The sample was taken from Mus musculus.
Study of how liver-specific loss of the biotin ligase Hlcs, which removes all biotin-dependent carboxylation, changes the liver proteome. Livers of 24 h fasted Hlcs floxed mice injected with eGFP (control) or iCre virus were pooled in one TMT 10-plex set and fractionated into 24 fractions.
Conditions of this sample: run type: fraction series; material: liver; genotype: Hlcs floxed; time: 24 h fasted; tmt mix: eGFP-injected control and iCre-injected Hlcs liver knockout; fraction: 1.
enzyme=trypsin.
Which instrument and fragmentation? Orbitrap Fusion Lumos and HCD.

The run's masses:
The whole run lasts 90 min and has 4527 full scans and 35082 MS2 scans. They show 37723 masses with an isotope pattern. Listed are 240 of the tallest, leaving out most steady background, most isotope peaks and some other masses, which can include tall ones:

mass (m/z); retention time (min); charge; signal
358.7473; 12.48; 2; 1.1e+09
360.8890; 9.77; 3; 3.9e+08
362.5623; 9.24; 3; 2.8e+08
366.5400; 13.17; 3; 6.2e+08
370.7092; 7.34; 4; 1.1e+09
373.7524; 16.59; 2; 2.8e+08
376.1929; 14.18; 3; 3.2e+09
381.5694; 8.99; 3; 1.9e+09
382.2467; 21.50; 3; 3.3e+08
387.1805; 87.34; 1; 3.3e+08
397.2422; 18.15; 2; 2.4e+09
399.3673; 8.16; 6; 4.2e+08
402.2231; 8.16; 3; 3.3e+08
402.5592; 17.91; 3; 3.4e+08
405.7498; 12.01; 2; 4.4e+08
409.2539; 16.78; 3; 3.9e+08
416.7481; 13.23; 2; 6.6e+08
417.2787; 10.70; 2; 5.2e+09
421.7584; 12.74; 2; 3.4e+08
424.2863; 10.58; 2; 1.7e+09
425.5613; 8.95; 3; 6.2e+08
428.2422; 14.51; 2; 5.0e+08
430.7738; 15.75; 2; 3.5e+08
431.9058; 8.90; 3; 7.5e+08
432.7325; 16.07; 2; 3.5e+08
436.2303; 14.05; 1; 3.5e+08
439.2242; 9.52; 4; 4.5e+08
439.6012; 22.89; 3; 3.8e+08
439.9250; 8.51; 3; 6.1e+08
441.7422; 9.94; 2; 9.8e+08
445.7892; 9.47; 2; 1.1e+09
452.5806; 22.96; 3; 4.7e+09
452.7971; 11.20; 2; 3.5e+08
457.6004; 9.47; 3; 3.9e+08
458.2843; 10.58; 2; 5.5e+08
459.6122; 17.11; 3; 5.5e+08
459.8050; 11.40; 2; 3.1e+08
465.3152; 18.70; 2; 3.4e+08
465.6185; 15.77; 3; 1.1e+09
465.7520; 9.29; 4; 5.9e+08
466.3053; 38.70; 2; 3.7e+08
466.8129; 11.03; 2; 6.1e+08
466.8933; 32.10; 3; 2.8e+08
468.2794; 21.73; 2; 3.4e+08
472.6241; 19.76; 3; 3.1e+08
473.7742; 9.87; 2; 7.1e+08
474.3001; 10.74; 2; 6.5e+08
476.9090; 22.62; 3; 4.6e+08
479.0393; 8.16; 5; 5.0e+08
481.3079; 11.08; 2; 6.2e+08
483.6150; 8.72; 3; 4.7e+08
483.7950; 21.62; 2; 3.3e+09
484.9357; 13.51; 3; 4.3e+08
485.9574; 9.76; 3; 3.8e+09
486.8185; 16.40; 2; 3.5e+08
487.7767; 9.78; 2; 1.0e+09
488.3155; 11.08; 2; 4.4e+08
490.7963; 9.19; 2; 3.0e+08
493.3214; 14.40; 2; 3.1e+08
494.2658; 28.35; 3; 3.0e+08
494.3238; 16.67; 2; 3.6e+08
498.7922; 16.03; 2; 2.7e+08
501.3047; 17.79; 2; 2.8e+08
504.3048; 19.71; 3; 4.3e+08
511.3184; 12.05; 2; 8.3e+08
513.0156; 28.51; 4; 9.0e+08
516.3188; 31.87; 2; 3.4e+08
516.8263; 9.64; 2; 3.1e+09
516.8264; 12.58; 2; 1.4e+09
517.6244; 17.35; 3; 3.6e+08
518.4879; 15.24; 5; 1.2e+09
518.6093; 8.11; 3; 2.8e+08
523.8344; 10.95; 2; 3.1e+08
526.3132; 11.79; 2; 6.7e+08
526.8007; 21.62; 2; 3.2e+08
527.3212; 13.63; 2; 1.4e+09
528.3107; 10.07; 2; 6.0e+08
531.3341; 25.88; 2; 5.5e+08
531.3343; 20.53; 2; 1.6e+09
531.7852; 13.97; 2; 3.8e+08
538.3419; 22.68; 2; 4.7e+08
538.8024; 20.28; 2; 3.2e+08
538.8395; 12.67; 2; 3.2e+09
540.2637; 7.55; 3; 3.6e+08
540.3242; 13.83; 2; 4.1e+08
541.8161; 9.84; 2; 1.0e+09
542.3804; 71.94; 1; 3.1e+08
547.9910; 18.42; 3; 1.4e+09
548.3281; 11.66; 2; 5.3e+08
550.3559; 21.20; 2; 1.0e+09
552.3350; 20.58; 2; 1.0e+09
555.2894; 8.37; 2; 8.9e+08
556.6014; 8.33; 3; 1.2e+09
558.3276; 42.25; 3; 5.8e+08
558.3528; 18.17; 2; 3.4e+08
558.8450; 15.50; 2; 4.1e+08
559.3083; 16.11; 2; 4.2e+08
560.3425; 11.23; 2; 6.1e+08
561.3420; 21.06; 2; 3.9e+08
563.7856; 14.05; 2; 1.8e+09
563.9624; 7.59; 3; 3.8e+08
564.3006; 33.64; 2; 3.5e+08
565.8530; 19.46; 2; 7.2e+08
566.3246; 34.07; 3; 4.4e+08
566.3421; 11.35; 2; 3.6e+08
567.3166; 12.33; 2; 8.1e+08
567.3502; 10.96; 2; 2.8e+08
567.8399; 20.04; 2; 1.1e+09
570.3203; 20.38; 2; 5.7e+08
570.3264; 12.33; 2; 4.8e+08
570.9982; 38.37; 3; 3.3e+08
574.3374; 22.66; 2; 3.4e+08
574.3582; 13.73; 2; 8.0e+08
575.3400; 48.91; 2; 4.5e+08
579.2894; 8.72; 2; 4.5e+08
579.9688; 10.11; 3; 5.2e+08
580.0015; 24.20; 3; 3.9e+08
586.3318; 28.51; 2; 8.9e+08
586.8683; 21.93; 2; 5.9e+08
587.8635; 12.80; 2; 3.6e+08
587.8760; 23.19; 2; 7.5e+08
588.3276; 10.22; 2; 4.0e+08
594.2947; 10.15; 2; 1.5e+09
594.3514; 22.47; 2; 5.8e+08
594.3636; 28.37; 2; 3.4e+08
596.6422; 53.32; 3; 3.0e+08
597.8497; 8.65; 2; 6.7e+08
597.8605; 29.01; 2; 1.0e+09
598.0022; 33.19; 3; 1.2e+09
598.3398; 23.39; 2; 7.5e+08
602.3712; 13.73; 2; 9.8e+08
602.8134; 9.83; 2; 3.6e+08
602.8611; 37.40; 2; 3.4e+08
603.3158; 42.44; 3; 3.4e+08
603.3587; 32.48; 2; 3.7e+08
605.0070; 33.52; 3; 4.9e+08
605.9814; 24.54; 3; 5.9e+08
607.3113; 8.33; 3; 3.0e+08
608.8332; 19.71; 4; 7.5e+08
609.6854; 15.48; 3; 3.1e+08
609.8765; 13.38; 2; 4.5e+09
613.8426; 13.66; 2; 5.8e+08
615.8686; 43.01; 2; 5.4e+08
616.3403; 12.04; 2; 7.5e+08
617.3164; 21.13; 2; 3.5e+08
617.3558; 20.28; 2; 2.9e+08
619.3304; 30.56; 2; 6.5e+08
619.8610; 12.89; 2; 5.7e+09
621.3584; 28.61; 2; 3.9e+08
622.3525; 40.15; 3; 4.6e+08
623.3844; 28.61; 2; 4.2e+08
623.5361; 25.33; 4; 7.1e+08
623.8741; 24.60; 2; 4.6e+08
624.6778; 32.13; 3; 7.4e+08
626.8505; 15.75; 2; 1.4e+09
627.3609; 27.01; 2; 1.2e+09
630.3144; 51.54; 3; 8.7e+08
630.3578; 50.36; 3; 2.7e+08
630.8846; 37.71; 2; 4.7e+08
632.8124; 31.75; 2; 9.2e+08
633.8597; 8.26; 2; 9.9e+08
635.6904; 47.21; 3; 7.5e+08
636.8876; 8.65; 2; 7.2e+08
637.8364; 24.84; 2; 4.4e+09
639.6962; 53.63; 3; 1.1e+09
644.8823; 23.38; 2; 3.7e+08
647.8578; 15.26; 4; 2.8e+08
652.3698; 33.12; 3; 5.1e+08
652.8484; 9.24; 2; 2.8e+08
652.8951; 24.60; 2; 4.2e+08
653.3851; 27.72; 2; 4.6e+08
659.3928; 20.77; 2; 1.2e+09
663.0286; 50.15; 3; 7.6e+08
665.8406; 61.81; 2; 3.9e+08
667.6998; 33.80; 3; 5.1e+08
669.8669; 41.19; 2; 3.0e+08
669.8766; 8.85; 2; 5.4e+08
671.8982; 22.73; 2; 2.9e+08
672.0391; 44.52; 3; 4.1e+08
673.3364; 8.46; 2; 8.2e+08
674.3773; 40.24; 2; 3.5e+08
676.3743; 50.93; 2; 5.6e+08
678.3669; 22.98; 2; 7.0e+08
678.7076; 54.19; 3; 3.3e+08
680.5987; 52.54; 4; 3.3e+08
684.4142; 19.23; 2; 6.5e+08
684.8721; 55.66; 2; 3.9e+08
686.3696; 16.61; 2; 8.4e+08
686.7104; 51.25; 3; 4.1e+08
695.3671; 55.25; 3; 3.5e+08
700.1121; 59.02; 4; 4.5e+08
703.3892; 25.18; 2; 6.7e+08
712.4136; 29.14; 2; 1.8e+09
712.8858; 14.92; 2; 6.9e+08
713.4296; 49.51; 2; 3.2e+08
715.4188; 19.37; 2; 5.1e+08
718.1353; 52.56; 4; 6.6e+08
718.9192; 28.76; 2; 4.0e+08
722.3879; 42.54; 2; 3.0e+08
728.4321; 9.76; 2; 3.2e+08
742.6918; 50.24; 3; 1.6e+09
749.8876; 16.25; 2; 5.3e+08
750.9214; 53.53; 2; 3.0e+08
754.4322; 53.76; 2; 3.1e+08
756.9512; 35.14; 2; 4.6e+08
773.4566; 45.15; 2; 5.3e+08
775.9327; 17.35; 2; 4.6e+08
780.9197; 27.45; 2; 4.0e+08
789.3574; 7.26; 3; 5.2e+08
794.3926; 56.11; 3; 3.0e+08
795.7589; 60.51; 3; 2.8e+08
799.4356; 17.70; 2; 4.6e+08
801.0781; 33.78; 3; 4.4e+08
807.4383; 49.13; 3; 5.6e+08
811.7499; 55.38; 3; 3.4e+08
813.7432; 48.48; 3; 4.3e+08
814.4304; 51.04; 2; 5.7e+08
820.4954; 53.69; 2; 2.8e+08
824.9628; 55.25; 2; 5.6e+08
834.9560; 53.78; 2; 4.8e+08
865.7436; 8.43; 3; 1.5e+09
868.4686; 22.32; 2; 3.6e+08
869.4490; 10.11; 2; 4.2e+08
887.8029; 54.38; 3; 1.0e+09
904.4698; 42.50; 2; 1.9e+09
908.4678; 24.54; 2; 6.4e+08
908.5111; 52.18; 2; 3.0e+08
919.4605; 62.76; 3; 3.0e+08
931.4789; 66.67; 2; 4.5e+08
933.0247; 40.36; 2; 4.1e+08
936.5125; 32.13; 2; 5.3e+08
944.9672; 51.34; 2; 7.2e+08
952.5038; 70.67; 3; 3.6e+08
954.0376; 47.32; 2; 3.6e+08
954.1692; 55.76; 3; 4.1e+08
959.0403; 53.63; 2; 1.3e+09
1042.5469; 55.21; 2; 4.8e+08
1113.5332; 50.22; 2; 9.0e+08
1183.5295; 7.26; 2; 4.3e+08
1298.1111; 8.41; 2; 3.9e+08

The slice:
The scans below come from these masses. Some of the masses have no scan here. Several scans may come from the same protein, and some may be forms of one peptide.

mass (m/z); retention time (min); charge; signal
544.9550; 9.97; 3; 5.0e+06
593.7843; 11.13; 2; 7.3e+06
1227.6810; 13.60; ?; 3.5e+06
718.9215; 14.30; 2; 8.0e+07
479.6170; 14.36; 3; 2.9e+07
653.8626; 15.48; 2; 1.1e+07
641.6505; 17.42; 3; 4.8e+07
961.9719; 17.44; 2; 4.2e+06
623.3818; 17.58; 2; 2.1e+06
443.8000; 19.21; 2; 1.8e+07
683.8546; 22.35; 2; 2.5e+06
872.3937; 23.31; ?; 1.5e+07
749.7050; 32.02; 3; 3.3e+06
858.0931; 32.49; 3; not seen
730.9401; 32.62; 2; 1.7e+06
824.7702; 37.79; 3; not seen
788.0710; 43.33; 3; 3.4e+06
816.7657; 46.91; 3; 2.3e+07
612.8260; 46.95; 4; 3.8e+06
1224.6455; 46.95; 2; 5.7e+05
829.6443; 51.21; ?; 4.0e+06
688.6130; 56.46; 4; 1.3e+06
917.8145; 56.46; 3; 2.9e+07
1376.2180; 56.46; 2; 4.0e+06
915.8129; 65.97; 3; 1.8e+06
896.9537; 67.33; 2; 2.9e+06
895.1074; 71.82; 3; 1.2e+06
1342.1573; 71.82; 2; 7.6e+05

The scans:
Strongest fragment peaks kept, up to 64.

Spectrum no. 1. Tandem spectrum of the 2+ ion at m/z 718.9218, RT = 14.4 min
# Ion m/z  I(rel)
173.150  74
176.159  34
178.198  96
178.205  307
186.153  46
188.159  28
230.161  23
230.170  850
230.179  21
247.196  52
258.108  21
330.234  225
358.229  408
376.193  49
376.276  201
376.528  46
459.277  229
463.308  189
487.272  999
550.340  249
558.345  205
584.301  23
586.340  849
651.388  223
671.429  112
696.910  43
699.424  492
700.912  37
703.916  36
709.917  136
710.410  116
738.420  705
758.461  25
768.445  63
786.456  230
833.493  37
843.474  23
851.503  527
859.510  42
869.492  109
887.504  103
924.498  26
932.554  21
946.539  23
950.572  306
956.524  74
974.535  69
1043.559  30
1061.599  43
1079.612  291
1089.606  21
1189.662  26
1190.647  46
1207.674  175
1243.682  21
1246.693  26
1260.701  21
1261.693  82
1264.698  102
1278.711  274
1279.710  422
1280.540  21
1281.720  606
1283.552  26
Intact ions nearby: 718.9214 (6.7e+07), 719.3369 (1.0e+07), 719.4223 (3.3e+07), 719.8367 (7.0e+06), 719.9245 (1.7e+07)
Explained peaks: cleaved tag (230.170), a1 (330.234), b1 (358.229), y1 (376.276), a2 (459.277), y2 (463.308), b2 (487.272), y3 (550.340), a3 (558.345), b3 (586.340), y4 (651.388), a4 (671.429), b4 (699.424), p-18^2 (709.917), p-17^2 (710.410), y5 (738.420), a5 (758.461), b5-18 (768.445), b5 (786.456), y6-18 (833.493), y6 (851.503), a6 (859.510), b6-18 (869.492), b6 (887.504), y7-18 (932.554), a7 (946.539), y7 (950.572), b7-18 (956.524), b7 (974.535), b8-18 (1043.559), y8-18 (1061.599), y8 (1079.612)
Best candidate: (+229.16)-QEVISTSSK(+229.16)
Reliability: very high, 99%

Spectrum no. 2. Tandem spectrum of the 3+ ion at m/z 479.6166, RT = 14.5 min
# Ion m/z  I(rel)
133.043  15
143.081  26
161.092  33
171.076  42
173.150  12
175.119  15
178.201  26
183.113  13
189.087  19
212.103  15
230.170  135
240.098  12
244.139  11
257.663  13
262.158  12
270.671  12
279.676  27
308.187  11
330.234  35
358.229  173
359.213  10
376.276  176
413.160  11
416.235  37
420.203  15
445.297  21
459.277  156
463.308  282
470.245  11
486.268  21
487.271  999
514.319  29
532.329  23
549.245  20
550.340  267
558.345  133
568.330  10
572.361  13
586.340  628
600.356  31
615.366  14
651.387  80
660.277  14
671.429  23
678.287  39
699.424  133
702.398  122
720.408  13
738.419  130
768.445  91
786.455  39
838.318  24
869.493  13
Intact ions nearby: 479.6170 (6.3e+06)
Same neutral mass as scan 1, in a different charge state and at about the same time. Recurring here: that scan's b3, b4, b5, y1, y2, y3, y4 and y5.
Explained peaks: internal ST-28 (161.092), internal ST-18 (171.076), internal ST (189.087), cleaved tag (230.170), a1 (330.234), b1 (358.229), y1 (376.276), y2-18 (445.297), a2 (459.277), y2 (463.308), b2-17 (470.245), b2 (487.271), y3-18 (532.329), y3 (550.340), a3 (558.345), b3-18 (568.330), b3 (586.340), y4 (651.387), a4 (671.429), b4 (699.424), y5-18 (720.408), y5 (738.419), b5-18 (768.445), b5 (786.455), b6-18 (869.493)
Best candidate: (+229.16)-QEVISTSSK(+229.16)
Reliability: very high, 99%

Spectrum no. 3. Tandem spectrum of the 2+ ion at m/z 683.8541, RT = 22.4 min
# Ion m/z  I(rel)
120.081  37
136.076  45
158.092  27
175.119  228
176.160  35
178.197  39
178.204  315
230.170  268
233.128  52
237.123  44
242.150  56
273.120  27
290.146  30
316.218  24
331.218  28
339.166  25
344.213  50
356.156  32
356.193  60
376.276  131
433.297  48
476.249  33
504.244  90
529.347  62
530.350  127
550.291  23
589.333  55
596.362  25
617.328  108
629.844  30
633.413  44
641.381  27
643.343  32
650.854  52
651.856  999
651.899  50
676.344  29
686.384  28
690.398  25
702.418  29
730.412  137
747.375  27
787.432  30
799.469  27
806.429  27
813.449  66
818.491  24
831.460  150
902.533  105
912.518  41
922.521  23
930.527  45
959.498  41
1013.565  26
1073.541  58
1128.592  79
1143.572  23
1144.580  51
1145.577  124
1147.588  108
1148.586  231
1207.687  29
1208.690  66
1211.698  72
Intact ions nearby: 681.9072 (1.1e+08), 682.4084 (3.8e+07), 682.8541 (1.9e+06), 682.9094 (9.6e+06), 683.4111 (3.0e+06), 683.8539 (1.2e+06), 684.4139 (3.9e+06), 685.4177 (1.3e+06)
Explained peaks: y1-17 (158.092), y1 (175.119), cleaved tag (230.170), y2-17 (273.120), y2 (290.146), a1 (316.218), b1 (344.213), a2 (476.249), b2 (504.244), a3 (589.333), b3 (617.328), p-64^2 (651.856), y6-64 (686.384), a4 (702.418), b4 (730.412), y7-64 (799.469), b5-18 (813.449), b5 (831.460), a6 (902.533), b6-18 (912.518), b6 (930.527), y8-64 (959.498), b7-64 (1013.565), b8-64 (1128.592)
Best candidate: (+229.16)-NC(+57.02)LLTVM(+15.99)DR
Reliability: very high, 99%

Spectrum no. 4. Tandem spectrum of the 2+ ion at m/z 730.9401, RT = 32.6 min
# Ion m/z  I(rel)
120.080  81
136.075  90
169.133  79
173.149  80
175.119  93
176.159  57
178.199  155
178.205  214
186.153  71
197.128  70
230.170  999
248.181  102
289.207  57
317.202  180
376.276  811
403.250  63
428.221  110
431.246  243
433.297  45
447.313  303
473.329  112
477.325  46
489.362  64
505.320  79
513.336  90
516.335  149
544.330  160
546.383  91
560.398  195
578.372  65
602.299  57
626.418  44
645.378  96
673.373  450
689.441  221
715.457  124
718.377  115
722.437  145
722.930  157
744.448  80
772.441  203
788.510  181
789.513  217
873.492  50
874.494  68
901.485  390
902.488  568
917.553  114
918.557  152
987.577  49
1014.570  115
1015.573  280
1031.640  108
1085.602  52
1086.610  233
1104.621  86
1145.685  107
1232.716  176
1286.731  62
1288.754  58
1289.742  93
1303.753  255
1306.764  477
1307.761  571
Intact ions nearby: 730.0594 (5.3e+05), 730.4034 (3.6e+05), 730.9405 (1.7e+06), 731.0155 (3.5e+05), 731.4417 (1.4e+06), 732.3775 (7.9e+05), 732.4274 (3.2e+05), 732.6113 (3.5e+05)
Explained peaks: cleaved tag (230.170), a1 (289.207), b1 (317.202), y1 (376.276), a2 (403.250), b2 (431.246), y2 (447.313), a3 (516.335), b3 (544.330), y3 (560.398), a4 (645.378), b4 (673.373), y4 (689.441), a5 (744.448), b5 (772.441), y5 (788.510), a6 (873.492), b6 (901.485), y6 (917.553), b7 (1014.570), b8 (1085.602)
Best candidate: (+229.16)-SNLEVEIAK(+229.16)
Reliability: very high, 99%

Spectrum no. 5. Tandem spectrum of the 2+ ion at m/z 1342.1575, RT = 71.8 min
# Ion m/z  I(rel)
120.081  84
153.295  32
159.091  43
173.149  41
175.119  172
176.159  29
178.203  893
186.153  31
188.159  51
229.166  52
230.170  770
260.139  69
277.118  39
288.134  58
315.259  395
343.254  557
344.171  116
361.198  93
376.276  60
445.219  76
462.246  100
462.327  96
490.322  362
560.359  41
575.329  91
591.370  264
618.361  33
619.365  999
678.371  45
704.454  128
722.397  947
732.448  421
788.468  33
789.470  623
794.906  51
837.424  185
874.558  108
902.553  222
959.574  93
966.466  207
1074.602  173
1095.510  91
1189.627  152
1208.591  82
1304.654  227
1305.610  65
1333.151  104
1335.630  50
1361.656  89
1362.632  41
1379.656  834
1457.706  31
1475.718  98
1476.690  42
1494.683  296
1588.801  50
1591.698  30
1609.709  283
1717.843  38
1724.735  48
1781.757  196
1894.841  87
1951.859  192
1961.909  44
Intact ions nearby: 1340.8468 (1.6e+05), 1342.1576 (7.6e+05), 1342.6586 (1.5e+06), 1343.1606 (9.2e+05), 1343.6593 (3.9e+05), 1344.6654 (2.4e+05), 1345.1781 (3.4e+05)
Explained peaks: F immonium (120.081), W immonium (159.091), y1 (175.119), cleaved tag (230.170), internal TW-28 (260.139), internal FE (277.118), internal TW (288.134), a1 (315.259), b1 (343.254), y2-17 (344.171), y2 (361.198), y3-17 (445.219), y3 (462.246), a2 (462.327), b2 (490.322), y4 (575.329), a3 (591.370), b3 (619.365), a4 (704.454), y5 (722.397), b4 (732.448), b5 (789.470), y6 (837.424), a6 (874.558), b6 (902.553), b7 (959.574), y7 (966.466), b8 (1074.602), y8 (1095.510), b9 (1189.627), y9 (1208.591), b10 (1304.654), y10-17 (1305.610), p-18^2 (1333.151), y11-17 (1362.632), y11 (1379.656), b12-18 (1457.706), b12 (1475.718), y12 (1494.683), b13 (1588.801), y13-18 (1591.698), y13 (1609.709), b14 (1717.843), y14 (1724.735), y15 (1781.757), y16 (1894.841), y17 (1951.859), b16 (1961.909)
Best candidate: (+229.16)-IFELGLGDDDGNLEEDFITWR
Reliability: very high, 99%

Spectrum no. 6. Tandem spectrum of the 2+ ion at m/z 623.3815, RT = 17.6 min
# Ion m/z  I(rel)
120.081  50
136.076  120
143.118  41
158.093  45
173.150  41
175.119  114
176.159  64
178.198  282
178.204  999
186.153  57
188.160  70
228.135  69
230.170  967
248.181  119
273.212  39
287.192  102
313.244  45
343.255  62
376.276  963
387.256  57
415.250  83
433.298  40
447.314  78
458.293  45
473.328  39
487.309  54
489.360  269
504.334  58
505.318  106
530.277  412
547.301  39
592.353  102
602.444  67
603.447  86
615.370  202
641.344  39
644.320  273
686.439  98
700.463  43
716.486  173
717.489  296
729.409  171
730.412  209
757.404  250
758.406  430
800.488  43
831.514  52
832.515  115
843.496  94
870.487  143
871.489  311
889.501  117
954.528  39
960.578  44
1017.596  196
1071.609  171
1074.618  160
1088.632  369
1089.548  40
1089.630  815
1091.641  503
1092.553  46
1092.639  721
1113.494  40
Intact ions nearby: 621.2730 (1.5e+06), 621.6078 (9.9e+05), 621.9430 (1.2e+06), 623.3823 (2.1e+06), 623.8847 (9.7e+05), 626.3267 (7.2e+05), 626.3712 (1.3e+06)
Explained peaks: cleaved tag (230.170), b1 (287.192), y1 (376.276), a2 (387.256), b2 (415.250), y2 (489.360), b3 (530.277), y3 (602.444), b4 (644.320), y4 (716.486), a5 (729.409), b5 (757.404), y5 (831.514), b6 (870.487)
Best candidate: (+229.16)-GQDNLIK(+229.16)
Reliability: very high, 99%

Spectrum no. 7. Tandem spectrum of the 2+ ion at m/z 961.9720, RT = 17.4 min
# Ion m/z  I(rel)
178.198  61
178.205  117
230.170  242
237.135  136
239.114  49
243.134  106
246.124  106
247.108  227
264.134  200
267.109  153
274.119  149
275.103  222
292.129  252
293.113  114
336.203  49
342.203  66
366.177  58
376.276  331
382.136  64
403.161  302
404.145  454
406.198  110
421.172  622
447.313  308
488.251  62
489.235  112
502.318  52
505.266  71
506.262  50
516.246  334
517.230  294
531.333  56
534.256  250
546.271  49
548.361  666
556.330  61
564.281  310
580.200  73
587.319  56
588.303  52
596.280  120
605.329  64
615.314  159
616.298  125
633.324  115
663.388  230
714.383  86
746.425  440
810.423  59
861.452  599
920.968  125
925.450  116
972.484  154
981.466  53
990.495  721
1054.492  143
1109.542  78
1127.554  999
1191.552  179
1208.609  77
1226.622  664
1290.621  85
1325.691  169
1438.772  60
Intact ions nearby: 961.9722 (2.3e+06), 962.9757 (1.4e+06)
Explained peaks: cleaved tag (230.170), internal VH (237.135), internal HE-28 (239.114), internal EL (243.134), a2 (264.134), internal HE (267.109), b2-18 (274.119), b2-17 (275.103), b2 (292.129), internal YE (293.113), internal VVH (336.203), internal ELV (342.203), internal VHE (366.177), y1 (376.276), internal HED (382.136), b3-18 (403.161), b3-17 (404.145), internal YEL (406.198), b3 (421.172), y2 (447.313), internal YELV (505.266), a4 (506.262), b4-18 (516.246), b4-17 (517.230), y3-17 (531.333), b4 (534.256), y3 (548.361), y8-64^2 (564.281), y8^2 (596.280), a5 (605.329), b5-18 (615.314), b5-17 (616.298), b5 (633.324), y4 (663.388), b6-18 (714.383), y5-64 (746.425), y5 (810.423), y6-64 (861.452), y6 (925.450), b8-17 (981.466), y7-64 (990.495), y7 (1054.492), y8-64 (1127.554), y8 (1191.552), y9-64 (1226.622), y9 (1290.621), y10-64 (1325.691), y11-64 (1438.772)
Best candidate: QYELVVHEDM(+15.99)DTAK(+229.16)
Reliability: very high, 99%

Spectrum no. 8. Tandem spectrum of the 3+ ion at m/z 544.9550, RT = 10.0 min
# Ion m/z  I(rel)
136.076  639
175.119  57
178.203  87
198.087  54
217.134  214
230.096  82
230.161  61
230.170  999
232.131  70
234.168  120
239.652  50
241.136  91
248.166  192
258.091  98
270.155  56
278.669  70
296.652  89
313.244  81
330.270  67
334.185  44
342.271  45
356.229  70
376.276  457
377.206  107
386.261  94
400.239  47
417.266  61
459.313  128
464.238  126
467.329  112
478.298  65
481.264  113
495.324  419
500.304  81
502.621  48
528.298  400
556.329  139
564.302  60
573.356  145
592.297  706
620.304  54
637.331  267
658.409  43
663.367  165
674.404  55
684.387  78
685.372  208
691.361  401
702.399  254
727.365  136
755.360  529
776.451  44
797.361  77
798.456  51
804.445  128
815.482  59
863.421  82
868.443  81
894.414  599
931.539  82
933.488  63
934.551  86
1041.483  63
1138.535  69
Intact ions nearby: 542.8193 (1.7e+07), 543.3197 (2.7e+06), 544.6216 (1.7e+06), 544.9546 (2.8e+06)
Explained peaks: Y immonium (136.076), y1 (175.119), cleaved tag (230.170), b2-17^2 (239.652), b2^2 (248.166), a1 (330.270), a2 (467.329), b2-17 (478.298), b2 (495.324), y5-17 (620.304), y5 (637.331), y6 (797.361), y7 (894.414), y8 (1041.483), y9 (1138.535)
Best candidate: K(+229.16)HPFPC(+57.02)PTTYR
Reliability: moderate, 75%
Could also be: (+229.16)-KHPFPC(+57.02)PTTYR [very low, 15%]

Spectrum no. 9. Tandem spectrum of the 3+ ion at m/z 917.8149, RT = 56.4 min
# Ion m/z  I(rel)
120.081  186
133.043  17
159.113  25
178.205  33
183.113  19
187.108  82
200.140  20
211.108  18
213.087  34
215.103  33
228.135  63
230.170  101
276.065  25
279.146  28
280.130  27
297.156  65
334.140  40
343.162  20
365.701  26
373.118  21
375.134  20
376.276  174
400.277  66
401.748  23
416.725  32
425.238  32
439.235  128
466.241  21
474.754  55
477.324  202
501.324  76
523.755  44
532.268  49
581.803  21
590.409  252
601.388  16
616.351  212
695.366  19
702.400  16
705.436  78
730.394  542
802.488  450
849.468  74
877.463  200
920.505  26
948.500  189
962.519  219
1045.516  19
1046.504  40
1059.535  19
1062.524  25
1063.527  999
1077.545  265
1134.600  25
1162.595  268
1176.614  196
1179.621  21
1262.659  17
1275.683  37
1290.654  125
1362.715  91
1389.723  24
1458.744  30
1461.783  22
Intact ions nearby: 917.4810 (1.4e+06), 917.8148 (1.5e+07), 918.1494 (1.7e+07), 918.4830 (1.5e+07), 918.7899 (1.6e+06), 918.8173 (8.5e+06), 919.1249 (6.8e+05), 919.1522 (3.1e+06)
Explained peaks: F immonium (120.081), C(cam) immonium (133.043), internal VS-28 (159.113), internal VS (187.108), internal VQ-28 (200.140), internal PD (213.087), internal DV (215.103), internal VQ (228.135), cleaved tag (230.170), internal DC(+57.02) (276.065), internal FAD (334.140), internal DVQ (343.162), internal DC(+57.02)P (373.118), internal VDC(+57.02) (375.134), y1 (376.276), b2 (400.277), y5^2 (401.748), y2 (477.324), b3 (501.324), y3 (590.409), b4 (616.351), a5 (702.400), y4 (705.436), b5 (730.394), y5 (802.488), a6 (849.468), b6 (877.463), a7 (920.505), b7 (948.500), y6 (962.519), b8-18 (1045.516), b8-17 (1046.504), y7-18 (1059.535), b8 (1063.527), y7 (1077.545), a9 (1134.600), b9 (1162.595), y8 (1176.614), a10 (1262.659), y9 (1275.683), b10 (1290.654), y10 (1362.715), b11 (1389.723), b12-18 (1458.744), y11 (1461.783)
Best candidate: (+229.16)-GLTDNFADVQVSVVDC(+57.02)PDLTK(+229.16)
Reliability: very high, 99%

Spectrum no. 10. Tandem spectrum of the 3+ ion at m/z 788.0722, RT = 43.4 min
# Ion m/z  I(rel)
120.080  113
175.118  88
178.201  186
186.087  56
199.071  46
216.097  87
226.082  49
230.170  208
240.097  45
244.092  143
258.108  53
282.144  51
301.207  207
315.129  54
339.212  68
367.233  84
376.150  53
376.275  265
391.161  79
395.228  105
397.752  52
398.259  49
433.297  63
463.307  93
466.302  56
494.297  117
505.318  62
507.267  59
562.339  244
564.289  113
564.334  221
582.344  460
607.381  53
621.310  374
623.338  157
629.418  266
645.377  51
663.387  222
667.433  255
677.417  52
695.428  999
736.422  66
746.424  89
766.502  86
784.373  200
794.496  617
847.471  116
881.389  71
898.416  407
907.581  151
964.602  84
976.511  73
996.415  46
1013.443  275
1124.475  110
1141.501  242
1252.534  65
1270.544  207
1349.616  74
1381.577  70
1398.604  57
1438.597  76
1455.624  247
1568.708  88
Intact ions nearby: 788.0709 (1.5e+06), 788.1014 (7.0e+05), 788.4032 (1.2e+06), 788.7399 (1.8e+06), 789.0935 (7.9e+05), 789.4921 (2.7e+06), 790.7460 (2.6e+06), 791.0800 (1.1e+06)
Explained peaks: F immonium (120.080), y1 (175.118), internal GQ (186.087), internal QD-28 (216.097), cleaved tag (230.170), internal QE-18 (240.097), internal QD (244.092), internal QE (258.108), internal PPS (282.144), b1 (301.207), internal GQE (315.129), internal PPSI (395.228), b2 (398.259), internal PPSIV (494.297), y4 (507.267), y5 (564.289), b4-18 (564.334), b4 (582.344), internal PPSIVL (607.381), y6 (621.310), a5 (667.433), b5-18 (677.417), b5 (695.428), a6 (766.502), y7 (784.373), b6 (794.496), y8-17 (881.389), y8 (898.416), b7 (907.581), b8 (964.602), y9-17 (996.415), y9 (1013.443), y10-17 (1124.475), y10 (1141.501), y11-18 (1252.534), y11 (1270.544), y12-17 (1381.577), y12 (1398.604), y13-17 (1438.597), y13 (1455.624), y14 (1568.708)
Best candidate: (+229.16)-APPSIVLGQEQDNYGGGFQR
Reliability: very high, 99%

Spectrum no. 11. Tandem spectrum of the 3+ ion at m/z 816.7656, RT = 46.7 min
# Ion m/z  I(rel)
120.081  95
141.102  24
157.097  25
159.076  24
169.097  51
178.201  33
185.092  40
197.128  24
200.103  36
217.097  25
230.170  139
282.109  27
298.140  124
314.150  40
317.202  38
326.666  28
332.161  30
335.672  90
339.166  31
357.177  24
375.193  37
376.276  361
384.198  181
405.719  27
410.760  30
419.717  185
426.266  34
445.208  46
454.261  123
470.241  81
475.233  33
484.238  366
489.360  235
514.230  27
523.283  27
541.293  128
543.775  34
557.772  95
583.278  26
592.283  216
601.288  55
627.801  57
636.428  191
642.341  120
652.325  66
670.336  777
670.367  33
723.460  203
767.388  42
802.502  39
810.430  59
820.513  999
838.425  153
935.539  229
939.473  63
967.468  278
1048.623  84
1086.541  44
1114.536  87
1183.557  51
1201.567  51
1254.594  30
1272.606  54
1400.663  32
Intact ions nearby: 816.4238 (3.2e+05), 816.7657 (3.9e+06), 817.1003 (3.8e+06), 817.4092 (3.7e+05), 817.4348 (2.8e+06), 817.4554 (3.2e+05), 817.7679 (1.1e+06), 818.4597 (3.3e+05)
Explained peaks: F immonium (120.081), internal PA-28 (141.102), internal PS-28 (157.097), internal SA (159.076), internal PA (169.097), internal PS (185.092), internal AQ (200.103), cleaved tag (230.170), internal EPA (298.140), internal PSF-18 (314.150), b1 (317.202), b4-18^2 (326.666), internal PSF (332.161), b4^2 (335.672), internal QLD (357.177), b5-18^2 (375.193), y1 (376.276), b5^2 (384.198), y5^2 (410.760), b6^2 (419.717), a2 (426.266), internal PAEF (445.208), b2 (454.261), b7-18^2 (475.233), b7^2 (484.238), y2 (489.360), b3-18 (523.283), b3 (541.293), b8^2 (557.772), b9-18^2 (592.283), b9^2 (601.288), b10-18^2 (627.801), y3 (636.428), a4 (642.341), b4-18 (652.325), b4 (670.336), y4 (723.460), b5 (767.388), y5-18 (802.502), a6 (810.430), y5 (820.513), b6 (838.425), y6 (935.539), a7 (939.473), b7 (967.468), y7 (1048.623), a8 (1086.541), b8 (1114.536), b9-18 (1183.557), b9 (1201.567), b10-18 (1254.594), b10 (1272.606), b11 (1400.663)
Best candidate: (+229.16)-SHSEPAEFSAQLDPSFIK(+229.16)
Reliability: very high, 99%

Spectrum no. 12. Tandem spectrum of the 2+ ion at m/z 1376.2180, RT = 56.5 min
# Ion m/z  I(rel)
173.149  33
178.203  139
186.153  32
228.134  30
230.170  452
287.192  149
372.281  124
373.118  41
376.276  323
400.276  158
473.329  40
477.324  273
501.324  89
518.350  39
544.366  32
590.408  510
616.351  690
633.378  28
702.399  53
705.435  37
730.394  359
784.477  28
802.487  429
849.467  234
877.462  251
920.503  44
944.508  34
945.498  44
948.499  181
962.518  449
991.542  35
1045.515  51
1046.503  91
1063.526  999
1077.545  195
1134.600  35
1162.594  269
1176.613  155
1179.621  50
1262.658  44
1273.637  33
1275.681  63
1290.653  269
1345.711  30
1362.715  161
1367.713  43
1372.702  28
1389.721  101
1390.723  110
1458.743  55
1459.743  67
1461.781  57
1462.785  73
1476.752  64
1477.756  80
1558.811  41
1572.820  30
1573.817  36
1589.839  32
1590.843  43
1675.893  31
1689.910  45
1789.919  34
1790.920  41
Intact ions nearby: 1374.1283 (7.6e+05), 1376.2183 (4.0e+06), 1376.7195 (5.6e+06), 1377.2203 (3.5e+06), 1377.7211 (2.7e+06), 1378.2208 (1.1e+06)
The same neutral mass as scan 9, at another charge and at about the same time. The peaks in common include that scan's y4, y5, y6, y7, y8, y9, y10 and y11.
Explained peaks: internal VQ (228.134), cleaved tag (230.170), b1 (287.192), a2 (372.281), internal DC(+57.02)P (373.118), y1 (376.276), b2 (400.276), a3 (473.329), y2 (477.324), b3 (501.324), y3 (590.408), b4 (616.351), a5 (702.399), y4 (705.435), b5 (730.394), y5-18 (784.477), y5 (802.487), a6 (849.467), b6 (877.462), a7 (920.503), y6-18 (944.508), y6-17 (945.498), b7 (948.499), y6 (962.518), b8-18 (1045.515), b8-17 (1046.503), b8 (1063.526), y7 (1077.545), a9 (1134.600), b9 (1162.594), y8 (1176.613), a10 (1262.658), b10-17 (1273.637), y9 (1275.681), b10 (1290.653), y10 (1362.715), p-17^2 (1367.713), b11-17 (1372.702), b11 (1389.721), b11 M+1 (1390.723), b12-18 (1458.743), b12-18 M+1 (1459.743), y11 (1461.781), y11 M+1 (1462.785), b12 (1476.752), b12 M+1 (1477.756), y12-17 (1572.820), y12-17 M+1 (1573.817), y12 (1589.839), y12 M+1 (1590.843), b15 (1789.919), b15 M+1 (1790.920)
Best candidate: (+229.16)-GLTDNFADVQVSVVDC(+57.02)PDLTK(+229.16)
Reliability: very high, 99%

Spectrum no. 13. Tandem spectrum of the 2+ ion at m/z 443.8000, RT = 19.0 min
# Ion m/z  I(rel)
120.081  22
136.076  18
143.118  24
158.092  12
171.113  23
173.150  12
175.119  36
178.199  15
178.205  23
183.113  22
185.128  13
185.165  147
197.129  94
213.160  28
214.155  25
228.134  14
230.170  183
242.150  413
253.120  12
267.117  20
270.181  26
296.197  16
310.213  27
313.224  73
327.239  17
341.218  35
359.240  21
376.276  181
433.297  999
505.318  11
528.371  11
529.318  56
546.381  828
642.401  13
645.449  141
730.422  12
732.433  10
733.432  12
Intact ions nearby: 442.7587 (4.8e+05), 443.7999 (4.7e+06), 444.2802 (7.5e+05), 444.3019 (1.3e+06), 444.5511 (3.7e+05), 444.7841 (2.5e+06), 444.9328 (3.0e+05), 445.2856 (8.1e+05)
Explained peaks: internal GL-28 (143.118), internal GL (171.113), internal LV-28 (185.165), internal LV (213.160), a3 (214.155), cleaved tag (230.170), b3 (242.150), internal GLV (270.181), a4 (313.224), b4 (341.218), y1 (376.276), y2 (433.297), y3-18 (528.371), y3 (546.381), y4 (645.449)
Best candidate: AGLVIGK(+229.16)
Reliability: high, 90%

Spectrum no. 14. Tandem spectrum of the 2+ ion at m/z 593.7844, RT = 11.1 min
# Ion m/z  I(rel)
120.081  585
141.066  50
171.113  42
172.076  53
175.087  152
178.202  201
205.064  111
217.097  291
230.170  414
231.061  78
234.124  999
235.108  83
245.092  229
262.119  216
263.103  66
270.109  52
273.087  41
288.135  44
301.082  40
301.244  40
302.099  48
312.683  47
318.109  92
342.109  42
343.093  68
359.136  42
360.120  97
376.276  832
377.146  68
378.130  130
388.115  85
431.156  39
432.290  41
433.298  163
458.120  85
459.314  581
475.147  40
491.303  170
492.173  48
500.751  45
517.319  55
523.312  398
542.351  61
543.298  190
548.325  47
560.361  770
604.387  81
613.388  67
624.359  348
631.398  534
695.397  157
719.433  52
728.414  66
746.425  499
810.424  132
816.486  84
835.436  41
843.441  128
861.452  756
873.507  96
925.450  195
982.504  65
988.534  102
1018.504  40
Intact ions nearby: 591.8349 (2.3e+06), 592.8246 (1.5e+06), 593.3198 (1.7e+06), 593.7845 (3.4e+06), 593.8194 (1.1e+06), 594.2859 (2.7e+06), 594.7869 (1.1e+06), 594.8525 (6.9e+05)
Explained peaks: F immonium (120.081), cleaved tag (230.170), a2 (234.124), b2-17 (245.092), b2 (262.119), internal DDA (302.099), b3-18 (359.136), b3-17 (360.120), y1 (376.276), b3 (377.146), internal FDD (378.130), y2-64 (459.314), b4-17 (475.147), b4 (492.173), y2 (523.312), y3-64 (560.361), y3 (624.359), y4-64 (631.398), y4 (695.397), y5-64 (746.425), y5 (810.424), y6-64 (861.452), y6 (925.450)
Best candidate: NFDDATM(+15.99)K(+229.16)
Reliability: very high, 99%

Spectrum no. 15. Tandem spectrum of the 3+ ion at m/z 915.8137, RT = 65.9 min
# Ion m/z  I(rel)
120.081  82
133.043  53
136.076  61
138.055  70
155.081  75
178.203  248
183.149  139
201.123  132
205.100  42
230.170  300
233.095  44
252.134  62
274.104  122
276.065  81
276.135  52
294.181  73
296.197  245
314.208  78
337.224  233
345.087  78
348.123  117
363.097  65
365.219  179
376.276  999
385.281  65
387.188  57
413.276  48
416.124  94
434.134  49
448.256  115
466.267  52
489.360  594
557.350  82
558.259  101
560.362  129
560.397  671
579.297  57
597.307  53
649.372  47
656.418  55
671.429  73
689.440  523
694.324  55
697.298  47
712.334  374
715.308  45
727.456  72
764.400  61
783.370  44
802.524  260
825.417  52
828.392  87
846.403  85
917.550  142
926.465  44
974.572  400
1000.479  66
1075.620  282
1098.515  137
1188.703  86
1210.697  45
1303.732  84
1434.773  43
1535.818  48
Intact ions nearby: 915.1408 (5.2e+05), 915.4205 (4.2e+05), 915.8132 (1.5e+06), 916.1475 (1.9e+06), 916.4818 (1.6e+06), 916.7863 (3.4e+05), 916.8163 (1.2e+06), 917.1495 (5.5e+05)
Explained peaks: C(cam) immonium (133.043), internal PG (155.081), b2 (201.123), internal TM-28 (205.100), cleaved tag (230.170), internal TM (233.095), internal PGP (252.134), internal DSA (274.104), internal C(+57.02)D (276.065), b3-18 (296.197), b3 (314.208), internal C(+57.02)DS-18 (345.087), internal TMD (348.123), internal C(+57.02)DS (363.097), internal PGPI (365.219), y1 (376.276), a4 (385.281), internal DLTG (387.188), b4 (413.276), internal C(+57.02)DSA (434.134), internal PGPIT (466.267), y2 (489.360), internal PITMD (558.259), y3 (560.397), internal PGPITM (597.307), y4-18 (671.429), y4 (689.440), y5 (802.524), b8-18 (828.392), b8 (846.403), y6 (917.550), y7 (974.572), b10 (1000.479), y8 (1075.620), y9 (1188.703), y10 (1303.732), y11 (1434.773), y12 (1535.818)
Best candidate: LSLVC(+57.02)DSAPGPITMDLTGDLEALK(+229.16)
Reliability: very high, 99%

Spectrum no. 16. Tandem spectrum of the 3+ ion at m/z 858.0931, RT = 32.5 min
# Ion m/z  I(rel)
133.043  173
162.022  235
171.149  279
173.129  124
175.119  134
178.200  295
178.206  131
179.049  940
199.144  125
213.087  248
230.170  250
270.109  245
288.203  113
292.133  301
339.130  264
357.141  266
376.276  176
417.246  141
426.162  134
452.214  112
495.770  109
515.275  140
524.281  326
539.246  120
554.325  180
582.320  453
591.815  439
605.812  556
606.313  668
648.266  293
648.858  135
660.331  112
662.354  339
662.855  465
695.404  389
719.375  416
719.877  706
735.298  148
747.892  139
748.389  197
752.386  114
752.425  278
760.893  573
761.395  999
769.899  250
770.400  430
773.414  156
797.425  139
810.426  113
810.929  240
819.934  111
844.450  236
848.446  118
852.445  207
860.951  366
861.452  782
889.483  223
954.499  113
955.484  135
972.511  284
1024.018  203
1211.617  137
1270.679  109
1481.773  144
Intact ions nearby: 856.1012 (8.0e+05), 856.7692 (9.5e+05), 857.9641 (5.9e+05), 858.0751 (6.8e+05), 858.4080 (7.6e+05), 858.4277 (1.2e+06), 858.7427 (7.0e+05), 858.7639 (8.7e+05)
Explained peaks: C(cam) immonium (133.043), y1 (179.049), internal PD (213.087), cleaved tag (230.170), internal PDG (270.109), y2 (292.133), internal SPDG (357.141), b7^2 (495.770), b8-18^2 (515.275), b8^2 (524.281), a3 (554.325), b3 (582.320), b9^2 (605.812), b9^2 M+1 (606.313), y6 (648.266), b10^2 (662.354), b10^2 M+1 (662.855), b4 (695.404), b11^2 (719.375), b11^2 M+1 (719.877), y7 (735.298), b5 (752.425), b12-18^2 (760.893), b12-18^2 M+1 (761.395), b12^2 (769.899), b12^2 M+1 (770.400), b13-18^2 (810.426), b14-18^2 (860.951), b14-17^2 (861.452), b6 (889.483), b16-17^2 (954.499)
Best candidate: (+229.16)-TNHIGHTGYLNTVTVSPDGSLC(+57.02)
Reliability: very high, 99%

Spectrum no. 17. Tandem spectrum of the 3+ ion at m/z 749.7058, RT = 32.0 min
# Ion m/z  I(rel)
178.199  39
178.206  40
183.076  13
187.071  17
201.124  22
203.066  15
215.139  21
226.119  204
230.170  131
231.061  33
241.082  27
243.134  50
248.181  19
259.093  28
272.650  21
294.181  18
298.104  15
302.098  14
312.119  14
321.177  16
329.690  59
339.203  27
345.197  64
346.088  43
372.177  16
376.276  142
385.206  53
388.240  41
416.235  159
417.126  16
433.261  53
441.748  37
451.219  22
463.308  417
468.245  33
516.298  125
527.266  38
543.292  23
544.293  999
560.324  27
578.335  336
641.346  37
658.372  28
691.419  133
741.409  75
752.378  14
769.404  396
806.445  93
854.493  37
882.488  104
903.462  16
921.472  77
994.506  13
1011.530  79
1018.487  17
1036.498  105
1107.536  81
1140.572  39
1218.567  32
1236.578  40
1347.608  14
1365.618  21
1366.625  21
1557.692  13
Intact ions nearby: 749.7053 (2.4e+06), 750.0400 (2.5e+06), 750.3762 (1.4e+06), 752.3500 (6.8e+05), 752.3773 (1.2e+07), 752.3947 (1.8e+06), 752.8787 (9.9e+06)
Explained peaks: internal AD (187.071), internal DS (203.066), internal LE-28 (215.139), internal QP (226.119), cleaved tag (230.170), internal DD (231.061), internal EE-18 (241.082), internal LE (243.134), internal EE (259.093), internal ADD (302.098), internal PQL (339.203), b1 (345.197), internal DDD (346.088), internal LEE (372.177), y1 (376.276), a2 (388.240), b2 (416.235), internal ADDD (417.126), y2 (463.308), internal PQLE (468.245), a3 (516.298), b3-17 (527.266), b3 (544.293), y3-18 (560.324), y3 (578.335), b4 (641.346), y4 (691.419), a5 (741.409), b5-17 (752.378), b5 (769.404), y5 (806.445), a6 (854.493), b6 (882.488), y6-18 (903.462), y6 (921.472), b7-17 (994.506), b7 (1011.530), y7-18 (1018.487), y7 (1036.498), y8 (1107.536), b8 (1140.572), y9-18 (1218.567), y9 (1236.578), y10-18 (1347.608), y10 (1365.618), y10 M+1 (1366.625)
Best candidate: (+229.16)-DAQPQLEEADDDLDSK(+229.16)
Reliability: very high, 99%

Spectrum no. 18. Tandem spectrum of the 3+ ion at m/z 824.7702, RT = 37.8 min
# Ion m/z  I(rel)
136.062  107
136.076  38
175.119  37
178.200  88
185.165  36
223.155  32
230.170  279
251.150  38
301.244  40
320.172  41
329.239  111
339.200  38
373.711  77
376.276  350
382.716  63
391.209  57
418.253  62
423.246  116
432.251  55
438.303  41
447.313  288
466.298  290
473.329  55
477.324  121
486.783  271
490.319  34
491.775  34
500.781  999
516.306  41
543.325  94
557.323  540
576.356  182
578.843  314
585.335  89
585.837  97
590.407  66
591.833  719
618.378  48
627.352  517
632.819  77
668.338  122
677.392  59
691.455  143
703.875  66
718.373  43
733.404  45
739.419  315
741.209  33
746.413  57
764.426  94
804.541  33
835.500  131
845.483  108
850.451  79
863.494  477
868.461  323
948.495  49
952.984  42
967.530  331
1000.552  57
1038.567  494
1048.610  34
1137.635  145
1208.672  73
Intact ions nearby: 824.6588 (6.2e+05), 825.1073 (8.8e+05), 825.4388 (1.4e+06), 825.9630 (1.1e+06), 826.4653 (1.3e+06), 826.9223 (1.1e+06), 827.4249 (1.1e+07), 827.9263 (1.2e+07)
Explained peaks: Y immonium (136.076), internal HI-28 (223.155), cleaved tag (230.170), internal HI (251.150), a1 (301.244), b1 (329.239), b4^2 (339.200), b5-18^2 (373.711), y1 (376.276), b5^2 (382.716), b6-18^2 (423.246), b6^2 (432.251), a2 (438.303), y2 (447.313), b2 (466.298), b7-18^2 (491.775), b7^2 (500.781), b8^2 (557.323), y3 (576.356), b9^2 (632.819), b10^2 (668.338), b4 (677.392), y4 (739.419), b5-18 (746.413), b5 (764.426), a6 (835.500), b6-18 (845.483), y5-18 (850.451), b6 (863.494), y5 (868.461), y6 (967.530), b7 (1000.552), y7 (1038.567), y8 (1137.635), y9 (1208.672)
Best candidate: (+229.16)-VHPNSVHIC(+47.98)AVAVEYEAK(+229.16)
Reliability: high, 90%

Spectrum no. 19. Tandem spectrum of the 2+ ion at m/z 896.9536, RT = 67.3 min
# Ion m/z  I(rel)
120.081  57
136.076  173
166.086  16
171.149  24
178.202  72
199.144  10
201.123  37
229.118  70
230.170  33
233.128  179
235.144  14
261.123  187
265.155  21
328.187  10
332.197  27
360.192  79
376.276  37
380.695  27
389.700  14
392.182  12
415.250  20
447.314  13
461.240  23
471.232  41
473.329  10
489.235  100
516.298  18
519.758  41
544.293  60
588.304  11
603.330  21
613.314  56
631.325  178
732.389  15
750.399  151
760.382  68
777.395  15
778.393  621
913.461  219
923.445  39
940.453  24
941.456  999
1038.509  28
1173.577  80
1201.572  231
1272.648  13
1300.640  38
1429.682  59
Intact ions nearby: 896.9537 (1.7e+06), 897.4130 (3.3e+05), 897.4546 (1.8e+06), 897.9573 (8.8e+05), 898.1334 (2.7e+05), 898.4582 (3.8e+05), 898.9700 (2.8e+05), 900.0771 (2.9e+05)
Explained peaks: F immonium (120.081), Y immonium (136.076), y1 (166.086), internal VV-28 (171.149), internal VV (199.144), internal VE-28 (201.123), internal VE (229.118), cleaved tag (230.170), internal YP-28 (233.128), internal YP (261.123), y2 (265.155), internal VEV (328.187), internal PYV (360.192), internal YVE (392.182), b2 (415.250), internal PYVE (489.235), a3 (516.298), b3 (544.293), internal PYVEV (588.304), a4 (603.330), b4-18 (613.314), b4 (631.325), a5 (750.399), b5-18 (760.382), b5 (778.393), a6 (913.461), b6-18 (923.445), b6 (941.456), b7 (1038.509), a8 (1173.577), b8 (1201.572), a9 (1272.648), b9 (1300.640), b10 (1429.682)
Best candidate: (+229.16)-GQESFYPYVEVVF
Reliability: very high, 99%

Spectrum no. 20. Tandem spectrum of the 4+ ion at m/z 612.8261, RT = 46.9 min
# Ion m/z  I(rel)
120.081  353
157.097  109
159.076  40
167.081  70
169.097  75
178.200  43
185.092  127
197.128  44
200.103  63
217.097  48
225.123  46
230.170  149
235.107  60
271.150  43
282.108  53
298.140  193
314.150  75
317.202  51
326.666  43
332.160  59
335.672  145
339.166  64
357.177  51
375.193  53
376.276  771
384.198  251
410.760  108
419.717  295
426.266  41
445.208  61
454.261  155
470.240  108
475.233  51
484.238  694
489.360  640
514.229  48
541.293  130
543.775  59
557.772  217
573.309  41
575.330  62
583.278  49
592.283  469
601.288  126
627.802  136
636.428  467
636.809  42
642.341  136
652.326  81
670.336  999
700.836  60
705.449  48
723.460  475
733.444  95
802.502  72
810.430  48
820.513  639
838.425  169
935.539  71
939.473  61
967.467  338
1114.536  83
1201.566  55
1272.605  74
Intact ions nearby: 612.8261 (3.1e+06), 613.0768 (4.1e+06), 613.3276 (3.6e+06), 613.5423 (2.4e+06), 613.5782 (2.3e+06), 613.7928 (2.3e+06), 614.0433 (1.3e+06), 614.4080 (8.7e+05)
Same neutral mass as scan 11, at another charge and at about the same time. Shared peaks include that scan's b10, y1, y2, y3, y4, y5, y5^2 and y6.
Explained peaks: F immonium (120.081), internal PS-28 (157.097), internal SA (159.076), internal PS-18 (167.081), internal PA (169.097), internal PS (185.092), internal AQ (200.103), internal FS-18 (217.097), cleaved tag (230.170), internal FS (235.107), b3^2 (271.150), internal EPA (298.140), internal PSF-18 (314.150), b1 (317.202), b4-18^2 (326.666), internal PSF (332.160), b4^2 (335.672), internal QLD (357.177), b5-18^2 (375.193), y1 (376.276), b5^2 (384.198), y5^2 (410.760), b6^2 (419.717), a2 (426.266), internal PAEF (445.208), b2 (454.261), b7-18^2 (475.233), b7^2 (484.238), y2 (489.360), b3 (541.293), b8^2 (557.772), b9-18^2 (592.283), b9^2 (601.288), b10-18^2 (627.802), y3 (636.428), b10^2 (636.809), a4 (642.341), b4-18 (652.326), b4 (670.336), b11^2 (700.836), y4-18 (705.449), y4 (723.460), y5-18 (802.502), a6 (810.430), y5 (820.513), b6 (838.425), y6 (935.539), a7 (939.473), b7 (967.467), b8 (1114.536), b9 (1201.566), b10 (1272.605)
Best candidate: (+229.16)-SHSEPAEFSAQLDPSFIK(+229.16)
Reliability: very high, 99%

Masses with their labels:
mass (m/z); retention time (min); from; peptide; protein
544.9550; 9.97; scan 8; K(+229.16)HPFPC(+57.02)PTTYR (site uncertain); Por
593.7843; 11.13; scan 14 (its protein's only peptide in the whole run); NFDDATM(+15.99)K(+229.16); Cnn2 (rests on one peptide)
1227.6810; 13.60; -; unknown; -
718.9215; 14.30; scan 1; (+229.16)-QEVISTSSK(+229.16); Rack1
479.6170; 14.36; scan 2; (+229.16)-QEVISTSSK(+229.16); Rack1
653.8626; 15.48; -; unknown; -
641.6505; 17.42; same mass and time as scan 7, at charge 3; QYELVVHEDM(+15.99)DTAK(+229.16); Por
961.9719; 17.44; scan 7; QYELVVHEDM(+15.99)DTAK(+229.16); Por
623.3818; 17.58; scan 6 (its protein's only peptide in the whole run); (+229.16)-GQDNLIK(+229.16); St3gal3 (rests on one peptide)
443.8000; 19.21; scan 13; AGLVIGK(+229.16); Khsrp (or a close relative)
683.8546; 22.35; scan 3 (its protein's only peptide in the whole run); (+229.16)-NC(+57.02)LLTVM(+15.99)DR; Thrsp (rests on one peptide)
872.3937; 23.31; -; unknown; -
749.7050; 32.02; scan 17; (+229.16)-DAQPQLEEADDDLDSK(+229.16); Arhgdib
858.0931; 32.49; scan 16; (+229.16)-TNHIGHTGYLNTVTVSPDGSLC(+57.02); Rack1
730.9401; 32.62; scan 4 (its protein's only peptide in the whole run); (+229.16)-SNLEVEIAK(+229.16); Cd2ap (rests on one peptide)
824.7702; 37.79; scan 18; (+229.16)-VHPNSVHIC(+47.98)AVAVEYEAK(+229.16); Por
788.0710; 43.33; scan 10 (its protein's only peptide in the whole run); (+229.16)-APPSIVLGQEQDNYGGGFQR; Apcs (rests on one peptide)
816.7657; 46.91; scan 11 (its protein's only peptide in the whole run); (+229.16)-SHSEPAEFSAQLDPSFIK(+229.16); Mpst (rests on one peptide)
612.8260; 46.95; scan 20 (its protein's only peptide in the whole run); (+229.16)-SHSEPAEFSAQLDPSFIK(+229.16); Mpst (rests on one peptide)
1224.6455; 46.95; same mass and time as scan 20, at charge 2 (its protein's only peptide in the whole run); (+229.16)-SHSEPAEFSAQLDPSFIK(+229.16); Mpst (rests on one peptide)
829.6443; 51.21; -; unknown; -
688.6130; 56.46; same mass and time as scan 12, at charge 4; (+229.16)-GLTDNFADVQVSVVDC(+57.02)PDLTK(+229.16); Ester hydrolase C11orf54 homolog (Q91V76)
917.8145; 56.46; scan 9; (+229.16)-GLTDNFADVQVSVVDC(+57.02)PDLTK(+229.16); Ester hydrolase C11orf54 homolog (Q91V76)
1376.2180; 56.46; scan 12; (+229.16)-GLTDNFADVQVSVVDC(+57.02)PDLTK(+229.16); Ester hydrolase C11orf54 homolog (Q91V76)
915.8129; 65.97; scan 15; LSLVC(+57.02)DSAPGPITMDLTGDLEALK(+229.16); Arhgdib
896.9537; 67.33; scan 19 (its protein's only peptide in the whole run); (+229.16)-GQESFYPYVEVVF; Urah (rests on one peptide)
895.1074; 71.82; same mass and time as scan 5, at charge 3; (+229.16)-IFELGLGDDDGNLEEDFITWR; Por
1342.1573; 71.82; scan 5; (+229.16)-IFELGLGDDDGNLEEDFITWR; Por

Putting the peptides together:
- Scans 1, 2 and 16: 2 peptides of Small ribosomal subunit protein RACK1 (Rack1, P68040). These scans cover residues 186-207 and 272-280 of its 317 residues.
- Scans 5, 7, 8 and 18: 4 peptides of NADPH--cytochrome P450 reductase (Por, P37040). These scans cover residues 200-220, 244-257, 358-368 and 464-481 of its 678 residues.
- Scans 15 and 17: 2 peptides of Rho GDP-dissociation inhibitor 2 (Arhgdib, Q61599). These scans cover residues 5-20 and 71-94 of its 200 residues.